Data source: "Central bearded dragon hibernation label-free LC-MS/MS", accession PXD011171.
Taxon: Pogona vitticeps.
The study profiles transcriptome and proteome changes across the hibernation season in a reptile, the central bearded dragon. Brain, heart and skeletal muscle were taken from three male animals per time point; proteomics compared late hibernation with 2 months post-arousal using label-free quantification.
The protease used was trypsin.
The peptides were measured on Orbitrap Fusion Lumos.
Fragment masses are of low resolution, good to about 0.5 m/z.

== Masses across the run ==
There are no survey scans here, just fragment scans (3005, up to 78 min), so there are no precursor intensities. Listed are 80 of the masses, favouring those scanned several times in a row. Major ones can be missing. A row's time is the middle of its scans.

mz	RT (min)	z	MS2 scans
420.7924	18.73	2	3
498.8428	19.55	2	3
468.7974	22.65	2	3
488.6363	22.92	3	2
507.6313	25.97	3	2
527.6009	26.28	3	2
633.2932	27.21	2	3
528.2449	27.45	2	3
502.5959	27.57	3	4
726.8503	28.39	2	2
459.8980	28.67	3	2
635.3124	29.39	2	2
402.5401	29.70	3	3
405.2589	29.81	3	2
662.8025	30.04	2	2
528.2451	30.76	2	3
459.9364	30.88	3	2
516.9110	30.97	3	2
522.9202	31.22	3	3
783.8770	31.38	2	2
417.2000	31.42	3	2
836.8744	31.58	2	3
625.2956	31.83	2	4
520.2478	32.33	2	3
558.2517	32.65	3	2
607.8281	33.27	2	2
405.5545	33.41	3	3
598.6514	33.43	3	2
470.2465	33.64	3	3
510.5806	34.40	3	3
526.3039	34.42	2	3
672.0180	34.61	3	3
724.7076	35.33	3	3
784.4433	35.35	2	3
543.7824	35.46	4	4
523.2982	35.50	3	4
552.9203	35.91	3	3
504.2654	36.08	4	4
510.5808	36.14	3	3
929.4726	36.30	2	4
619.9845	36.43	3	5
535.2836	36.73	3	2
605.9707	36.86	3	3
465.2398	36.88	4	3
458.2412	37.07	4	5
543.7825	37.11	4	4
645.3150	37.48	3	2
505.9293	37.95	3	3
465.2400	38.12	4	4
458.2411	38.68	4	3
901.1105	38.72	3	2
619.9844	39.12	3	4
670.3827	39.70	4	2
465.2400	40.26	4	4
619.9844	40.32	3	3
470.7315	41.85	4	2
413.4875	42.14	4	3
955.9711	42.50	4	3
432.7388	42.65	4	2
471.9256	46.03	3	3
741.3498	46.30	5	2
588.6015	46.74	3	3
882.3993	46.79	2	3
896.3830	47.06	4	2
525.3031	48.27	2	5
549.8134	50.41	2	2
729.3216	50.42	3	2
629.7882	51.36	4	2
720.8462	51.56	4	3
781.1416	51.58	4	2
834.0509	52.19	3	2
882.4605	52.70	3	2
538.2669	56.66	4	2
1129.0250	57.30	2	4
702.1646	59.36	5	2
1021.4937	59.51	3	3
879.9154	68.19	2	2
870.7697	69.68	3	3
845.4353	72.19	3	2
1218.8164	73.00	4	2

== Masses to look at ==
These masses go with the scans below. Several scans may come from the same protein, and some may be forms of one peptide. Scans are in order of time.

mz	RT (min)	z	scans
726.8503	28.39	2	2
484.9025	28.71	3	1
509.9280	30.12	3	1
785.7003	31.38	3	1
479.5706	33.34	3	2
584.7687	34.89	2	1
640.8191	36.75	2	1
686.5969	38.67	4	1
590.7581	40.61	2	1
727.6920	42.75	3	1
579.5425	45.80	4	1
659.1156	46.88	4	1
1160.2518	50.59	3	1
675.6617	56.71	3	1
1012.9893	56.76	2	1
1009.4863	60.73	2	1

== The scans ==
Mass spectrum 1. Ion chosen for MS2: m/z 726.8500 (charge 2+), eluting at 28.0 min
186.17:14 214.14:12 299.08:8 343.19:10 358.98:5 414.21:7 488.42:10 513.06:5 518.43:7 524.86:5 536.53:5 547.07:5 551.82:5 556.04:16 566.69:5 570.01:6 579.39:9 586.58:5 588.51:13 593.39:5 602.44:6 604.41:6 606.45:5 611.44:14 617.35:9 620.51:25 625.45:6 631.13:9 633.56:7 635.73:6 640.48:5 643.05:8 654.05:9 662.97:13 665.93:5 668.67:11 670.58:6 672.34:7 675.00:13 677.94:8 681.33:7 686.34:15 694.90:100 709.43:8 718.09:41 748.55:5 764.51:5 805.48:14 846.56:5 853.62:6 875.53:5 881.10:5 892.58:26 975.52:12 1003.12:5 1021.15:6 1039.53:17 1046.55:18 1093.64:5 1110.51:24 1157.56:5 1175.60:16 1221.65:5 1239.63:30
Hits: {"NVEAM[Oxidation]SGMEGRKK": "near certain"}
Ions assigned: 718.09 [p-H2O 2+], 1239.63 [y_11], 892.58 [y_8], 620.51 [y_11 2+], 1110.51 [y_10], 1039.53 [y_9], 556.04 [y_10 2+], 186.17 [a_2], 611.44 [y_11-H2O 2+], 805.48 [y_7], 214.14 [b_2], 343.19 [b_3], 488.42 [y_4], 654.05 [b_12 2+], 617.35 [y_5], 414.21 [b_4], 875.53 [y_8-NH3], 1093.64 [y_10-NH3], 1221.65 [y_11-H2O], 748.55 [y_6]

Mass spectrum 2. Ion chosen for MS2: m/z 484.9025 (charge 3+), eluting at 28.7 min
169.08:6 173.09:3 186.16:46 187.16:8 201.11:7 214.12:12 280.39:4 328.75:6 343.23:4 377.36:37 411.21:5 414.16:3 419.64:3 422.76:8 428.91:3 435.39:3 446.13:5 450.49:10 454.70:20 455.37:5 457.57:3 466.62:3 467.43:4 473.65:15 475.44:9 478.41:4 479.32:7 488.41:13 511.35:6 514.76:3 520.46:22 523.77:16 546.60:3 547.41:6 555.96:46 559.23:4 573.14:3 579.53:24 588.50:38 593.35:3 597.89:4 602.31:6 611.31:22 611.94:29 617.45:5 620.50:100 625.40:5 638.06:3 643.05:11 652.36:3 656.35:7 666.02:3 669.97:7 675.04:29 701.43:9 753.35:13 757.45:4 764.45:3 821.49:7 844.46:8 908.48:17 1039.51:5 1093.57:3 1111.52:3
The same neutral mass as scan 1, at another charge. A modification may sit on another residue here, which would move the fragments between the two sites. Shared peaks include that scan's b_2, b_3, y_4, y_5, y_9, y_10 2+ and y_11 2+.
Hits: {"NVEAMSGM[Oxidation]EGRKK": "near certain"}
Ions assigned: 620.50 [y_11 2+], 555.96 [y_10 2+], 186.16 [a_2], 520.46 [y_9 2+], 611.31 [y_11-H2O 2+], 454.70 [y_8 2+], 908.48 [y_8], 488.41 [y_4], 214.12 [b_2], 821.49 [y_7], 669.97 [y_12 2+], 411.21 [y_7 2+], 617.45 [y_5], 1039.51 [y_9], 343.23 [b_3], 764.45 [y_6]

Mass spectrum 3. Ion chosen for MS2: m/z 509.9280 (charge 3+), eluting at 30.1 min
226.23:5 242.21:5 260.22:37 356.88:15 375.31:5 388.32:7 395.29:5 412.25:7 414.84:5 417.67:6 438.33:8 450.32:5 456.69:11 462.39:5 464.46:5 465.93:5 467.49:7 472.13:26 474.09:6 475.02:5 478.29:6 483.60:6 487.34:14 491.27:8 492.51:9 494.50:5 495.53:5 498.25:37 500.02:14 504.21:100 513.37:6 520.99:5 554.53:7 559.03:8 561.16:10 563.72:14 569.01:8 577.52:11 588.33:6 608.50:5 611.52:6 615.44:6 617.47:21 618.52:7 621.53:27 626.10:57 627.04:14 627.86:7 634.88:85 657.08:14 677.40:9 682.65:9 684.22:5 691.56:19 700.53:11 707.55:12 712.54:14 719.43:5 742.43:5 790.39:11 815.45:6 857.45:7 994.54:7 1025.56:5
Hits: {"C[Carbamidomethyl]NHNTREIKDLK": "near certain"}
Ions assigned: 504.21 [p-H2O 3+], 634.88 [b_10 2+], 626.10 [b_10-H2O 2+], 260.22 [y_2], 498.25 [a_4], 691.56 [b_11 2+], 456.69 [b_7 2+ or y_11 3+], 577.52 [b_9 2+], 559.03 [y_9 2+], 412.25 [b_3], 513.37 [b_8 2+], 375.31 [y_3], 242.21 [y_2-H2O], 1025.56 [b_8]

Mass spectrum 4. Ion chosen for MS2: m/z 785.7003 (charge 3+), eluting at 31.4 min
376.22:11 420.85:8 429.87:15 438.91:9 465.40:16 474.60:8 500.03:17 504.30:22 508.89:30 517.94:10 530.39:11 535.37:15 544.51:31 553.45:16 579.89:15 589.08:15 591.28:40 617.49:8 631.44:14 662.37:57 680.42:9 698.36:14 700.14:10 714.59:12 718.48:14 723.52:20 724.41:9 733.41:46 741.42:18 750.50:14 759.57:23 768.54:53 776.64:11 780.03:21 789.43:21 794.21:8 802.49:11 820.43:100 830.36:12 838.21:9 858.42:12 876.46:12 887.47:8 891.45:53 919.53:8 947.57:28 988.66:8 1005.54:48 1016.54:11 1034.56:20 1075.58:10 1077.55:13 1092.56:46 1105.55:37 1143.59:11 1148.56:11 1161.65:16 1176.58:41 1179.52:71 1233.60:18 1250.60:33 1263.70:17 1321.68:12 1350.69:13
Hits: {"SSRAGATSASASAASSNASAASGAGGSR": "near certain"}
Ions assigned: 820.43 [y_10], 1179.52 [y_14], 662.37 [y_8], 768.54 [b_18 2+], 891.45 [y_11], 1005.54 [y_12], 1092.56 [y_13], 733.41 [y_9], 1176.58 [b_14], 591.28 [y_7], 1105.55 [b_13], 1250.60 [y_15], 947.57 [b_11], 759.57 [b_18-H2O 2+], 504.30 [y_6], 780.03 [p-H2O 3+], 789.43 [b_9], 1034.56 [b_12], 1233.60 [y_15-NH3], 1263.70 [b_15], 553.45 [b_13 2+], 579.89 [b_14-H2O 2+], 589.08 [b_14 2+], 718.48 [b_8], 631.44 [b_7], 1077.55 [a_13], 1350.69 [b_16], 876.46 [b_10], 858.42 [b_10-H2O], 1321.68 [y_16], 1016.54 [b_12-H2O], 376.22 [y_4], 530.39 [b_6], 517.94 [b_12 2+], 438.91 [b_10 2+], 919.53 [a_11]

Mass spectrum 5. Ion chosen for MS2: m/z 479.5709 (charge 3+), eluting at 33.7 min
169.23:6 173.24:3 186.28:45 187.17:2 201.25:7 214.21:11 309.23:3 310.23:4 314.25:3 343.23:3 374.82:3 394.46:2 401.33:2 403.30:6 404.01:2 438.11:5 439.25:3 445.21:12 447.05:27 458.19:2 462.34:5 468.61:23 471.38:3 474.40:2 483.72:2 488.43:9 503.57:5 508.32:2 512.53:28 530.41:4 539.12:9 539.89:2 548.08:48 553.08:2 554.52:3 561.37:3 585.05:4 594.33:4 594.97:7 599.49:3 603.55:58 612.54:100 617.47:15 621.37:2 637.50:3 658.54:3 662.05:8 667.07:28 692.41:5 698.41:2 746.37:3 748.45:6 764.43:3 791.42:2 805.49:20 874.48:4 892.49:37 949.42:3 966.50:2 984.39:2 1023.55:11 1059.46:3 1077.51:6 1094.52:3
Compared with scan 1, the neutral mass is about 15.99 Da lighter. The peaks in common include that scan's b_2, b_3, y_4, y_5, y_6, y_7 and y_8. Shifted by that mass, divided by the ion's charge: scan 1's y_9 to 1023.55, y_10 to 1094.52, y_10 2+ to 548.08, y_11 2+ to 612.54.
Hits: {"NVEAMSGMEGRKK": "near certain"}
Ions assigned: 612.54 [y_11 2+], 603.55 [y_11-H2O 2+], 548.08 [y_10 2+], 186.28 [a_2], 892.49 [y_8], 512.53 [y_9 2+], 447.05 [y_8 2+], 805.49 [y_7], 617.47 [y_5], 1023.55 [y_9], 214.21 [b_2], 488.43 [y_4], 539.12 [y_10-H2O 2+ or y_10-NH3 2+], 662.05 [y_12 2+], 748.45 [y_6], 403.30 [y_7 2+], 874.48 [y_8-H2O], 1094.52 [y_10], 343.23 [b_3], 949.42 [b_9], 471.38 [y_4-NH3], 599.49 [y_5-H2O], 309.23 [y_5 2+], 374.82 [y_6 2+]

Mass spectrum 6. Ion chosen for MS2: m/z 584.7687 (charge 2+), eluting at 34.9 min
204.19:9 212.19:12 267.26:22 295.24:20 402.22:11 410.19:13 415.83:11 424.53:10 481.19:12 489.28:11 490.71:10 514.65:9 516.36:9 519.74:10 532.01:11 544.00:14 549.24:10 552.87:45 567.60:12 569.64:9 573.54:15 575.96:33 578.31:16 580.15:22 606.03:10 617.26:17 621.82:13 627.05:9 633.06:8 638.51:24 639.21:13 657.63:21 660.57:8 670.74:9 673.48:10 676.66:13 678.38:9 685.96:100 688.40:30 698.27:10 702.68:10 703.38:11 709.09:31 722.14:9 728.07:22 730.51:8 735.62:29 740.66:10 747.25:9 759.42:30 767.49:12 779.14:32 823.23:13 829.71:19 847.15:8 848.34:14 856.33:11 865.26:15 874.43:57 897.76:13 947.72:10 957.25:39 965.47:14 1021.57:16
Hits: {"M[Oxidation]FDAAKSPTGQ": "near certain"}
Ions assigned: 874.43 [y_9], 575.96 [p-H2O 2+], 759.42 [y_8], 688.40 [y_7], 295.24 [b_2], 617.26 [y_6], 1021.57 [y_10], 965.47 [b_9], 410.19 [b_3], 767.49 [b_7], 481.19 [b_4], 489.28 [y_5], 402.22 [y_4], 204.19 [y_2]

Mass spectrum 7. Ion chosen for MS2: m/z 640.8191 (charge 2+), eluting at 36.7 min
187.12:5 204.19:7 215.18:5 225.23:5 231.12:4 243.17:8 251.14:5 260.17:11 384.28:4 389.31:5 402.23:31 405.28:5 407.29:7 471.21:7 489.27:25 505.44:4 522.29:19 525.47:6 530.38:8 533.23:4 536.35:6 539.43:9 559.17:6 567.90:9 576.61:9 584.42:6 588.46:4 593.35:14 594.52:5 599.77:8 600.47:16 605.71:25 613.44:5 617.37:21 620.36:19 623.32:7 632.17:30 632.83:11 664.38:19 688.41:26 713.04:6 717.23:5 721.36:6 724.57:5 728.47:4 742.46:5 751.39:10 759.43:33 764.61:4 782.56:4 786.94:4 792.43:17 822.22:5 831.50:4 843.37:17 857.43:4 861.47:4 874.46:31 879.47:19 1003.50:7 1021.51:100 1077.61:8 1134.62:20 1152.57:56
Against scan 6, the neutral mass is about 112.10 Da heavier. The peaks in common include that scan's y_2, y_4, y_5, y_6, y_7, y_8, y_9 and y_10. Shifted by that mass: that scan's b_2 to 407.29 (b_3 here), b_3 to 522.29 (b_4 here), b_4 to 593.35 (b_5 here), b_7 to 879.47 (b_8 here), b_9 to 1077.61 (b_10 here).
Hits: {"KMFDAAKSPTGQ": "near certain"}
Ions assigned: 1021.51 [y_10], 1152.57 [y_11], 759.43 [y_8], 874.46 [y_9], 402.23 [y_4], 632.17 [p-H2O 2+], 688.41 [y_7], 489.27 [y_5], 617.37 [y_6], 1134.62 [b_11], 664.38 [b_6], 879.47 [b_8], 522.29 [b_4], 792.43 [b_7], 593.35 [b_5], 260.17 [b_2], 567.90 [b_11 2+ or y_11-H2O 2+], 539.43 [b_10 2+], 1077.61 [b_10], 243.17 [b_2-NH3], 471.21 [y_5-H2O], 1003.50 [y_10-H2O], 407.29 [b_3], 204.19 [y_2], 742.46 [y_8-NH3], 389.31 [b_3-H2O], 187.12 [y_2-NH3], 594.52 [b_5 13C], 857.43 [y_9-NH3], 861.47 [b_8-H2O], 384.28 [y_4-H2O]

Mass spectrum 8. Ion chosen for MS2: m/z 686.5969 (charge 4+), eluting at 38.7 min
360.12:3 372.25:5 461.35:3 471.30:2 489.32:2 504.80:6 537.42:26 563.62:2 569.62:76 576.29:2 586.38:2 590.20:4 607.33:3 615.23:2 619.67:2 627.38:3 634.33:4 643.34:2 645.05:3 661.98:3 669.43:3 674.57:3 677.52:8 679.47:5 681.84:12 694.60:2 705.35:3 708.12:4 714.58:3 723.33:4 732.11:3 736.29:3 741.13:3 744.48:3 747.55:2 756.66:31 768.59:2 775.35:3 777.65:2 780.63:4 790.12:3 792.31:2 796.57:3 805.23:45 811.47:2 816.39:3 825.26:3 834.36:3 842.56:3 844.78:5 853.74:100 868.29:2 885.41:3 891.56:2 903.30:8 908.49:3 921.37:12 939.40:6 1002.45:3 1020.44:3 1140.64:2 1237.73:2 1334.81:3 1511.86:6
Hits: no peptide assigned

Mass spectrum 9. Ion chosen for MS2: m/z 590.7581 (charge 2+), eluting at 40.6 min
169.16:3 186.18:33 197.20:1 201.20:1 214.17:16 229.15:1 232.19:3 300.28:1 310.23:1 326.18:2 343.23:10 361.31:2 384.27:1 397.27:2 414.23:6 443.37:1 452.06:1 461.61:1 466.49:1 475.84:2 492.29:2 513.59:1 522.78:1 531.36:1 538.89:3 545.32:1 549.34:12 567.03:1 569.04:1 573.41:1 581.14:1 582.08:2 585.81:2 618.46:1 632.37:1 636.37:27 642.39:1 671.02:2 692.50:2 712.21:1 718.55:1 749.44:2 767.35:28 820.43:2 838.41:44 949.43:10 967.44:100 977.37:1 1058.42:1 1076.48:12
Against scan 5, the neutral mass is about 256.19 Da lighter. The peaks in common include scan 5's b_2, b_3 and b_9. Shifted by that mass: that scan's y_4 to 232.19 (y_2 here), y_5 to 361.31 (y_3 here), y_7 to 549.34 (y_5 here), y_8 to 636.37 (y_6 here), y_9 to 767.35 (y_7 here).
Hits: {"NVEAMSGMEGR": "near certain"}
Ions assigned: 967.44 [y_9], 838.41 [y_8], 186.18 [a_2], 767.35 [y_7], 636.37 [y_6], 214.17 [b_2], 549.34 [y_5], 343.23 [b_3], 949.43 [b_9], 414.23 [b_4], 232.19 [y_2], 582.08 [p-H2O 2+], 361.31 [y_3], 326.18 [b_3-NH3]

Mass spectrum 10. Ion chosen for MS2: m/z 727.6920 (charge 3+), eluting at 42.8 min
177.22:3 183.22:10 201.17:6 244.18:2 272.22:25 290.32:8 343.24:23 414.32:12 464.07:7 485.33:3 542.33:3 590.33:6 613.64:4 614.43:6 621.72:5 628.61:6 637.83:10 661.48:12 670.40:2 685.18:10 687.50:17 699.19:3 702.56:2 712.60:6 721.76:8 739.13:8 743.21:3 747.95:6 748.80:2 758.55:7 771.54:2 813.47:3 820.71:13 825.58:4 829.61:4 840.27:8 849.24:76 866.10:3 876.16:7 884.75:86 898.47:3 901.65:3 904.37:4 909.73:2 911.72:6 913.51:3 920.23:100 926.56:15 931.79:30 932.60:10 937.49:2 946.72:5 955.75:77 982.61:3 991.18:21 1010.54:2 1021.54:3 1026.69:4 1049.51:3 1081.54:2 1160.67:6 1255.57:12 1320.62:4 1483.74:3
Hits: {"[Acetyl]-SAAAAAGYC[Carbamidomethyl]RPHPAAPGSTLGR": "near certain"}
Ions assigned: 920.23 [y_18 2+], 884.75 [y_17 2+], 955.75 [y_19 2+], 849.24 [y_16 2+], 272.22 [b_3], 343.24 [b_4], 991.18 [y_20 2+], 687.50 [y_7], 926.56 [y_10], 820.71 [y_15 2+], 414.32 [b_5], 1255.57 [b_12], 661.48 [y_20 3+], 183.22 [b_2-H2O], 721.76 [p-H2O 3+], 758.55 [y_8], 590.33 [y_6], 712.60 [b_14 2+], 747.95 [b_15 2+], 1160.67 [y_12], 201.17 [b_2], 628.61 [b_12 2+], 829.61 [y_9], 1026.69 [y_21 2+], 542.33 [b_7], 1021.54 [b_10], 485.33 [b_6], 670.40 [y_7-NH3], 244.18 [a_3]

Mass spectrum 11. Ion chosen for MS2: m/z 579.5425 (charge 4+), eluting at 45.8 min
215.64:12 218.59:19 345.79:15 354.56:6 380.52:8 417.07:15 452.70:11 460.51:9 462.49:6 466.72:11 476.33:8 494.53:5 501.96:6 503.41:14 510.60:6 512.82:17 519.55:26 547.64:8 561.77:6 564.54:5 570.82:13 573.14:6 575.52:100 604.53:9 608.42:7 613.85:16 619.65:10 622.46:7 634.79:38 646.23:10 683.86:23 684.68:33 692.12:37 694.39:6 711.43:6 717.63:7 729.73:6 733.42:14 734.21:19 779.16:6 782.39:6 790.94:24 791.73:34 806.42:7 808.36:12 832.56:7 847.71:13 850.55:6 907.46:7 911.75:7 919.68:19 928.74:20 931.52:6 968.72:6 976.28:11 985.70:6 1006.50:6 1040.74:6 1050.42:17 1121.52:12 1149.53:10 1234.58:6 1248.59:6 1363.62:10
Hits: {"ELHNKIDVVDEERYDIEAK": "near certain"}
Ions assigned: 634.79 [y_10 2+], 692.12 [y_17 3+], 790.94 [y_13 2+], 683.86 [y_11 2+], 928.74 [b_15 2+], 919.68 [b_15-H2O 2+], 733.42 [y_12 2+], 847.71 [y_14 2+], 646.23 [y_16 3+], 619.65 [b_15 3+], 460.51 [y_4], 476.33 [b_4-H2O], 832.56 [b_7-H2O], 622.46 [b_5], 911.75 [y_15 2+], 1006.50 [y_8-NH3], 850.55 [b_7], 968.72 [y_16 2+], 1040.74 [b_17-H2O 2+], 931.52 [b_8-H2O], 711.43 [b_12 2+]

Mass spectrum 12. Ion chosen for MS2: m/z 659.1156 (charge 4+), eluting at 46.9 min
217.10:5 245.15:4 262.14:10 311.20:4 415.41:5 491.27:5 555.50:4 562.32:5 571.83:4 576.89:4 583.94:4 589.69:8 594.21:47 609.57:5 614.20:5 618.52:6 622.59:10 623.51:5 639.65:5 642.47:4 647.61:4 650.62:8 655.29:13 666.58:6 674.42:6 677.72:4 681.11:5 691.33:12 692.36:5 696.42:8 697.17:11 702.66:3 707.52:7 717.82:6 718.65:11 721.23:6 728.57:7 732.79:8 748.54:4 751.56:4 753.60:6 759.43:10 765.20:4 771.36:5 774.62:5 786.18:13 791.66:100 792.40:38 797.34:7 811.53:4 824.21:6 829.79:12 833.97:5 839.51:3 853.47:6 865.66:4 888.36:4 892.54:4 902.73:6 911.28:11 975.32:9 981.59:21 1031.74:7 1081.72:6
Hits: {"FNPNVLKDSALSTHKPIEVKGPGGK": "near certain"}
Ions assigned: 791.66 [y_23 3+], 981.59 [y_10], 829.79 [y_24 3+ or b_24 3+], 911.28 [y_18 2+], 759.43 [y_22 3+ or b_21 3+], 262.14 [b_2], 975.32 [y_19 2+], 1031.74 [y_20 2+], 853.47 [y_17 2+], 674.42 [y_13 2+], 774.62 [y_15 2+], 771.36 [y_8], 642.47 [y_7]

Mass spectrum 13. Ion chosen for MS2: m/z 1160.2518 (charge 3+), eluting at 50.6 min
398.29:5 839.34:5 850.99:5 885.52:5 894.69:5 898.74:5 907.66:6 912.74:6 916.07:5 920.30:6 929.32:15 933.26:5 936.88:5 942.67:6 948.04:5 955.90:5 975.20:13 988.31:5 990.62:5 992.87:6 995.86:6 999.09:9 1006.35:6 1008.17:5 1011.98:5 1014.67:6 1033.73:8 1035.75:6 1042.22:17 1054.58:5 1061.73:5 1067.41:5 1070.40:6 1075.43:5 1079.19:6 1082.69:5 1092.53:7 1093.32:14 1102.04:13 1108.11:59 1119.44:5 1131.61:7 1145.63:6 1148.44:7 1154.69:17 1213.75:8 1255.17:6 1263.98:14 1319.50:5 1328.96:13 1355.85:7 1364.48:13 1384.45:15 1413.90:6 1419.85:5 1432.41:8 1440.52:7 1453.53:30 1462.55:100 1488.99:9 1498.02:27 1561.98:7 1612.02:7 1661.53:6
Hits: {"SAPTQAPVAETIETPEPVQSGMVYRPPGAREGR": "very likely"}
Ions assigned: 1462.55 [y_27 2+], 1453.53 [y_27-H2O 2+], 1498.02 [y_28 2+], 1154.69 [p-H2O 3+], 1042.22 [y_19 2+], 929.32 [y_17 2+], 1263.98 [y_23 2+], 975.20 [y_27 3+], 1328.96 [y_24 2+], 1364.48 [y_25 2+], 999.09 [y_28 3+], 1488.99 [y_28-H2O 2+], 1213.75 [y_22 2+], 1092.53 [y_20 2+], 1561.98 [y_29 2+], 1413.90 [y_26 2+], 839.34 [y_8]

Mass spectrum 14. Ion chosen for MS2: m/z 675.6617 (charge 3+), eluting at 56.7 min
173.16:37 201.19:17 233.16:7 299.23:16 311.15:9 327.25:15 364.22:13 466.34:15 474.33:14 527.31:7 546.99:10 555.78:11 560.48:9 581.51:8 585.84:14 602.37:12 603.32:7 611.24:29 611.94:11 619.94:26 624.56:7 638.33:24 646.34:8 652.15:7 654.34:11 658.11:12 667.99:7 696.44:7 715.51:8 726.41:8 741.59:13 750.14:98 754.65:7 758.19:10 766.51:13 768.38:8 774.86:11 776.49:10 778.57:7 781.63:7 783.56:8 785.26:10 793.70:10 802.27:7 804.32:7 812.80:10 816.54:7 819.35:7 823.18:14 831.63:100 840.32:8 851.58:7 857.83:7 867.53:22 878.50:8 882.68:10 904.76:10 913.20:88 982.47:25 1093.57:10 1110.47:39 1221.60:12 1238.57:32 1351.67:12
Hits: {"SLYYFIQQDTKGDYQR": "near certain"}
Ions assigned: 831.63 [y_13 2+], 750.14 [y_12 2+], 913.20 [y_14 2+], 1110.47 [y_9], 173.16 [a_2], 1238.57 [y_10], 619.94 [y_10 2+], 982.47 [y_8], 638.33 [y_5], 867.53 [y_7], 201.19 [b_2], 466.34 [y_3], 364.22 [b_3], 766.51 [y_6], 1221.60 [y_10-NH3], 1351.67 [y_11], 555.78 [y_9 2+], 546.99 [y_9-H2O 2+], 1093.57 [y_9-NH3], 646.34 [a_5], 527.31 [b_4]

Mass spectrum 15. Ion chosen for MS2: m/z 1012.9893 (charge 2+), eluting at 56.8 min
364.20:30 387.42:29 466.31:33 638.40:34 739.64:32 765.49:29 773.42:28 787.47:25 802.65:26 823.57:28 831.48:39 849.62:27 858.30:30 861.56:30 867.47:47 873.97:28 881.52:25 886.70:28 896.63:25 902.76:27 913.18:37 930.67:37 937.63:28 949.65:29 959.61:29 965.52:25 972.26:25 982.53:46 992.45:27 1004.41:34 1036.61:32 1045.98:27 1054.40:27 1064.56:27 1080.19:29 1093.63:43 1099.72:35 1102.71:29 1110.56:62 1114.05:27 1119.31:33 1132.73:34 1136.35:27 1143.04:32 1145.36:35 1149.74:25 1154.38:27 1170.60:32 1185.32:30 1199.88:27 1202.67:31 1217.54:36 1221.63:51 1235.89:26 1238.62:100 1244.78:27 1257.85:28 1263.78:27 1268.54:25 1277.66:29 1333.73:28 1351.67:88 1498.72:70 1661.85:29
The same neutral mass as scan 14, at another charge and at about the same time. Recurring here: that scan's y_5, y_7, y_8, y_9, y_10, y_11, y_13 2+ and y_14 2+.
Hits: {"SLYYFIQQDTKGDYQR": "near certain"}
Ions assigned: 1238.62 [y_10], 1351.67 [y_11], 1498.72 [y_12], 1110.56 [y_9], 867.47 [y_7], 982.53 [y_8], 831.48 [y_13 2+], 913.18 [y_14 2+], 638.40 [y_5], 1004.41 [p-H2O 2+], 466.31 [y_3], 364.20 [b_3], 1661.85 [y_13], 1333.73 [y_11-H2O], 965.52 [y_8-NH3], 787.47 [b_6]

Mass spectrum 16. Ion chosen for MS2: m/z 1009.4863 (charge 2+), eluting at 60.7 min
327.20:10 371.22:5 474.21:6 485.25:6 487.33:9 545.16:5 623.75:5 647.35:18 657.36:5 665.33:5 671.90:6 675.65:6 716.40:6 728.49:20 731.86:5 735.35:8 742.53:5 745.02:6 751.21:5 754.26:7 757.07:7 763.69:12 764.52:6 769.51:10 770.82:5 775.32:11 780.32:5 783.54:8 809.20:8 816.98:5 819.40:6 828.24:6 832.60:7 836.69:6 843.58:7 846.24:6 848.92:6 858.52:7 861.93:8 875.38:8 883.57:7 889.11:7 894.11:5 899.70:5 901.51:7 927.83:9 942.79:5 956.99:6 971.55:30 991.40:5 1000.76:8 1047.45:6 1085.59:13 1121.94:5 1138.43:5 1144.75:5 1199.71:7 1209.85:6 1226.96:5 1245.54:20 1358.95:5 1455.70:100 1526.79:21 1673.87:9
Hits: {"SVSAFAPIC[Carbamidomethyl]NPVQC[Carbamidomethyl]PWGK": "near certain"}
Ions assigned: 1455.70 [y_12], 971.55 [y_8], 1526.79 [y_13], 1245.54 [y_10], 728.49 [y_12 2+], 647.35 [y_5], 1085.59 [y_9], 763.69 [y_13 2+], 775.32 [y_6], 327.20 [b_4-H2O], 487.33 [y_4], 1673.87 [y_14], 1047.45 [b_10], 474.21 [b_5-H2O]

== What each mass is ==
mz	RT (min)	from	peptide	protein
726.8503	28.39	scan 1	NVEAM[Oxidation]SGMEGRKK	TNNI1
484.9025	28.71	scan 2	NVEAMSGM[Oxidation]EGRKK	TNNI1
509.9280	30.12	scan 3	C[Carbamidomethyl]NHNTREIKDLK	TNNI1
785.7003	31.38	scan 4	SSRAGATSASASAASSNASAASGAGGSR	CDV3
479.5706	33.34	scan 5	NVEAMSGMEGRKK	TNNI1
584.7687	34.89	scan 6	M[Oxidation]FDAAKSPTGQ	TNNI1
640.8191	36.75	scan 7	KMFDAAKSPTGQ	TNNI1
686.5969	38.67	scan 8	unknown	-
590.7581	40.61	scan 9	NVEAMSGMEGR	TNNI1
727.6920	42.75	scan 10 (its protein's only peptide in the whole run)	[Acetyl]-SAAAAAGYC[Carbamidomethyl]RPHPAAPGSTLGR	EIF4EBP1 (rests on one peptide)
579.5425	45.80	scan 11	ELHNKIDVVDEERYDIEAK	TNNI1
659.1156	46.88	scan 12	FNPNVLKDSALSTHKPIEVKGPGGK	LDB3
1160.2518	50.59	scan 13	SAPTQAPVAETIETPEPVQSGMVYRPPGAREGR	CDV3
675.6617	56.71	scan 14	SLYYFIQQDTKGDYQR	ANXA2
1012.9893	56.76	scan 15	SLYYFIQQDTKGDYQR	ANXA2
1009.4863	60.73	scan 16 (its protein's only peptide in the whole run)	SVSAFAPIC[Carbamidomethyl]NPVQC[Carbamidomethyl]PWGK	ESD (rests on one peptide)

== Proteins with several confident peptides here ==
- Scans 1, 2, 3, 5, 6, 7, 9 and 11: 6 peptides of Troponin I, slow skeletal muscle (TNNI1, A0ABM5G6G3). These scans cover residues 47-77 and 143-166 of its 166 residues.
- Scans 4 and 13: 2 peptides of Protein CDV3 homolog isoform X1 (CDV3, A0A6J0UI03). These scans cover residues 25-52 and 140-172 of its 244 residues.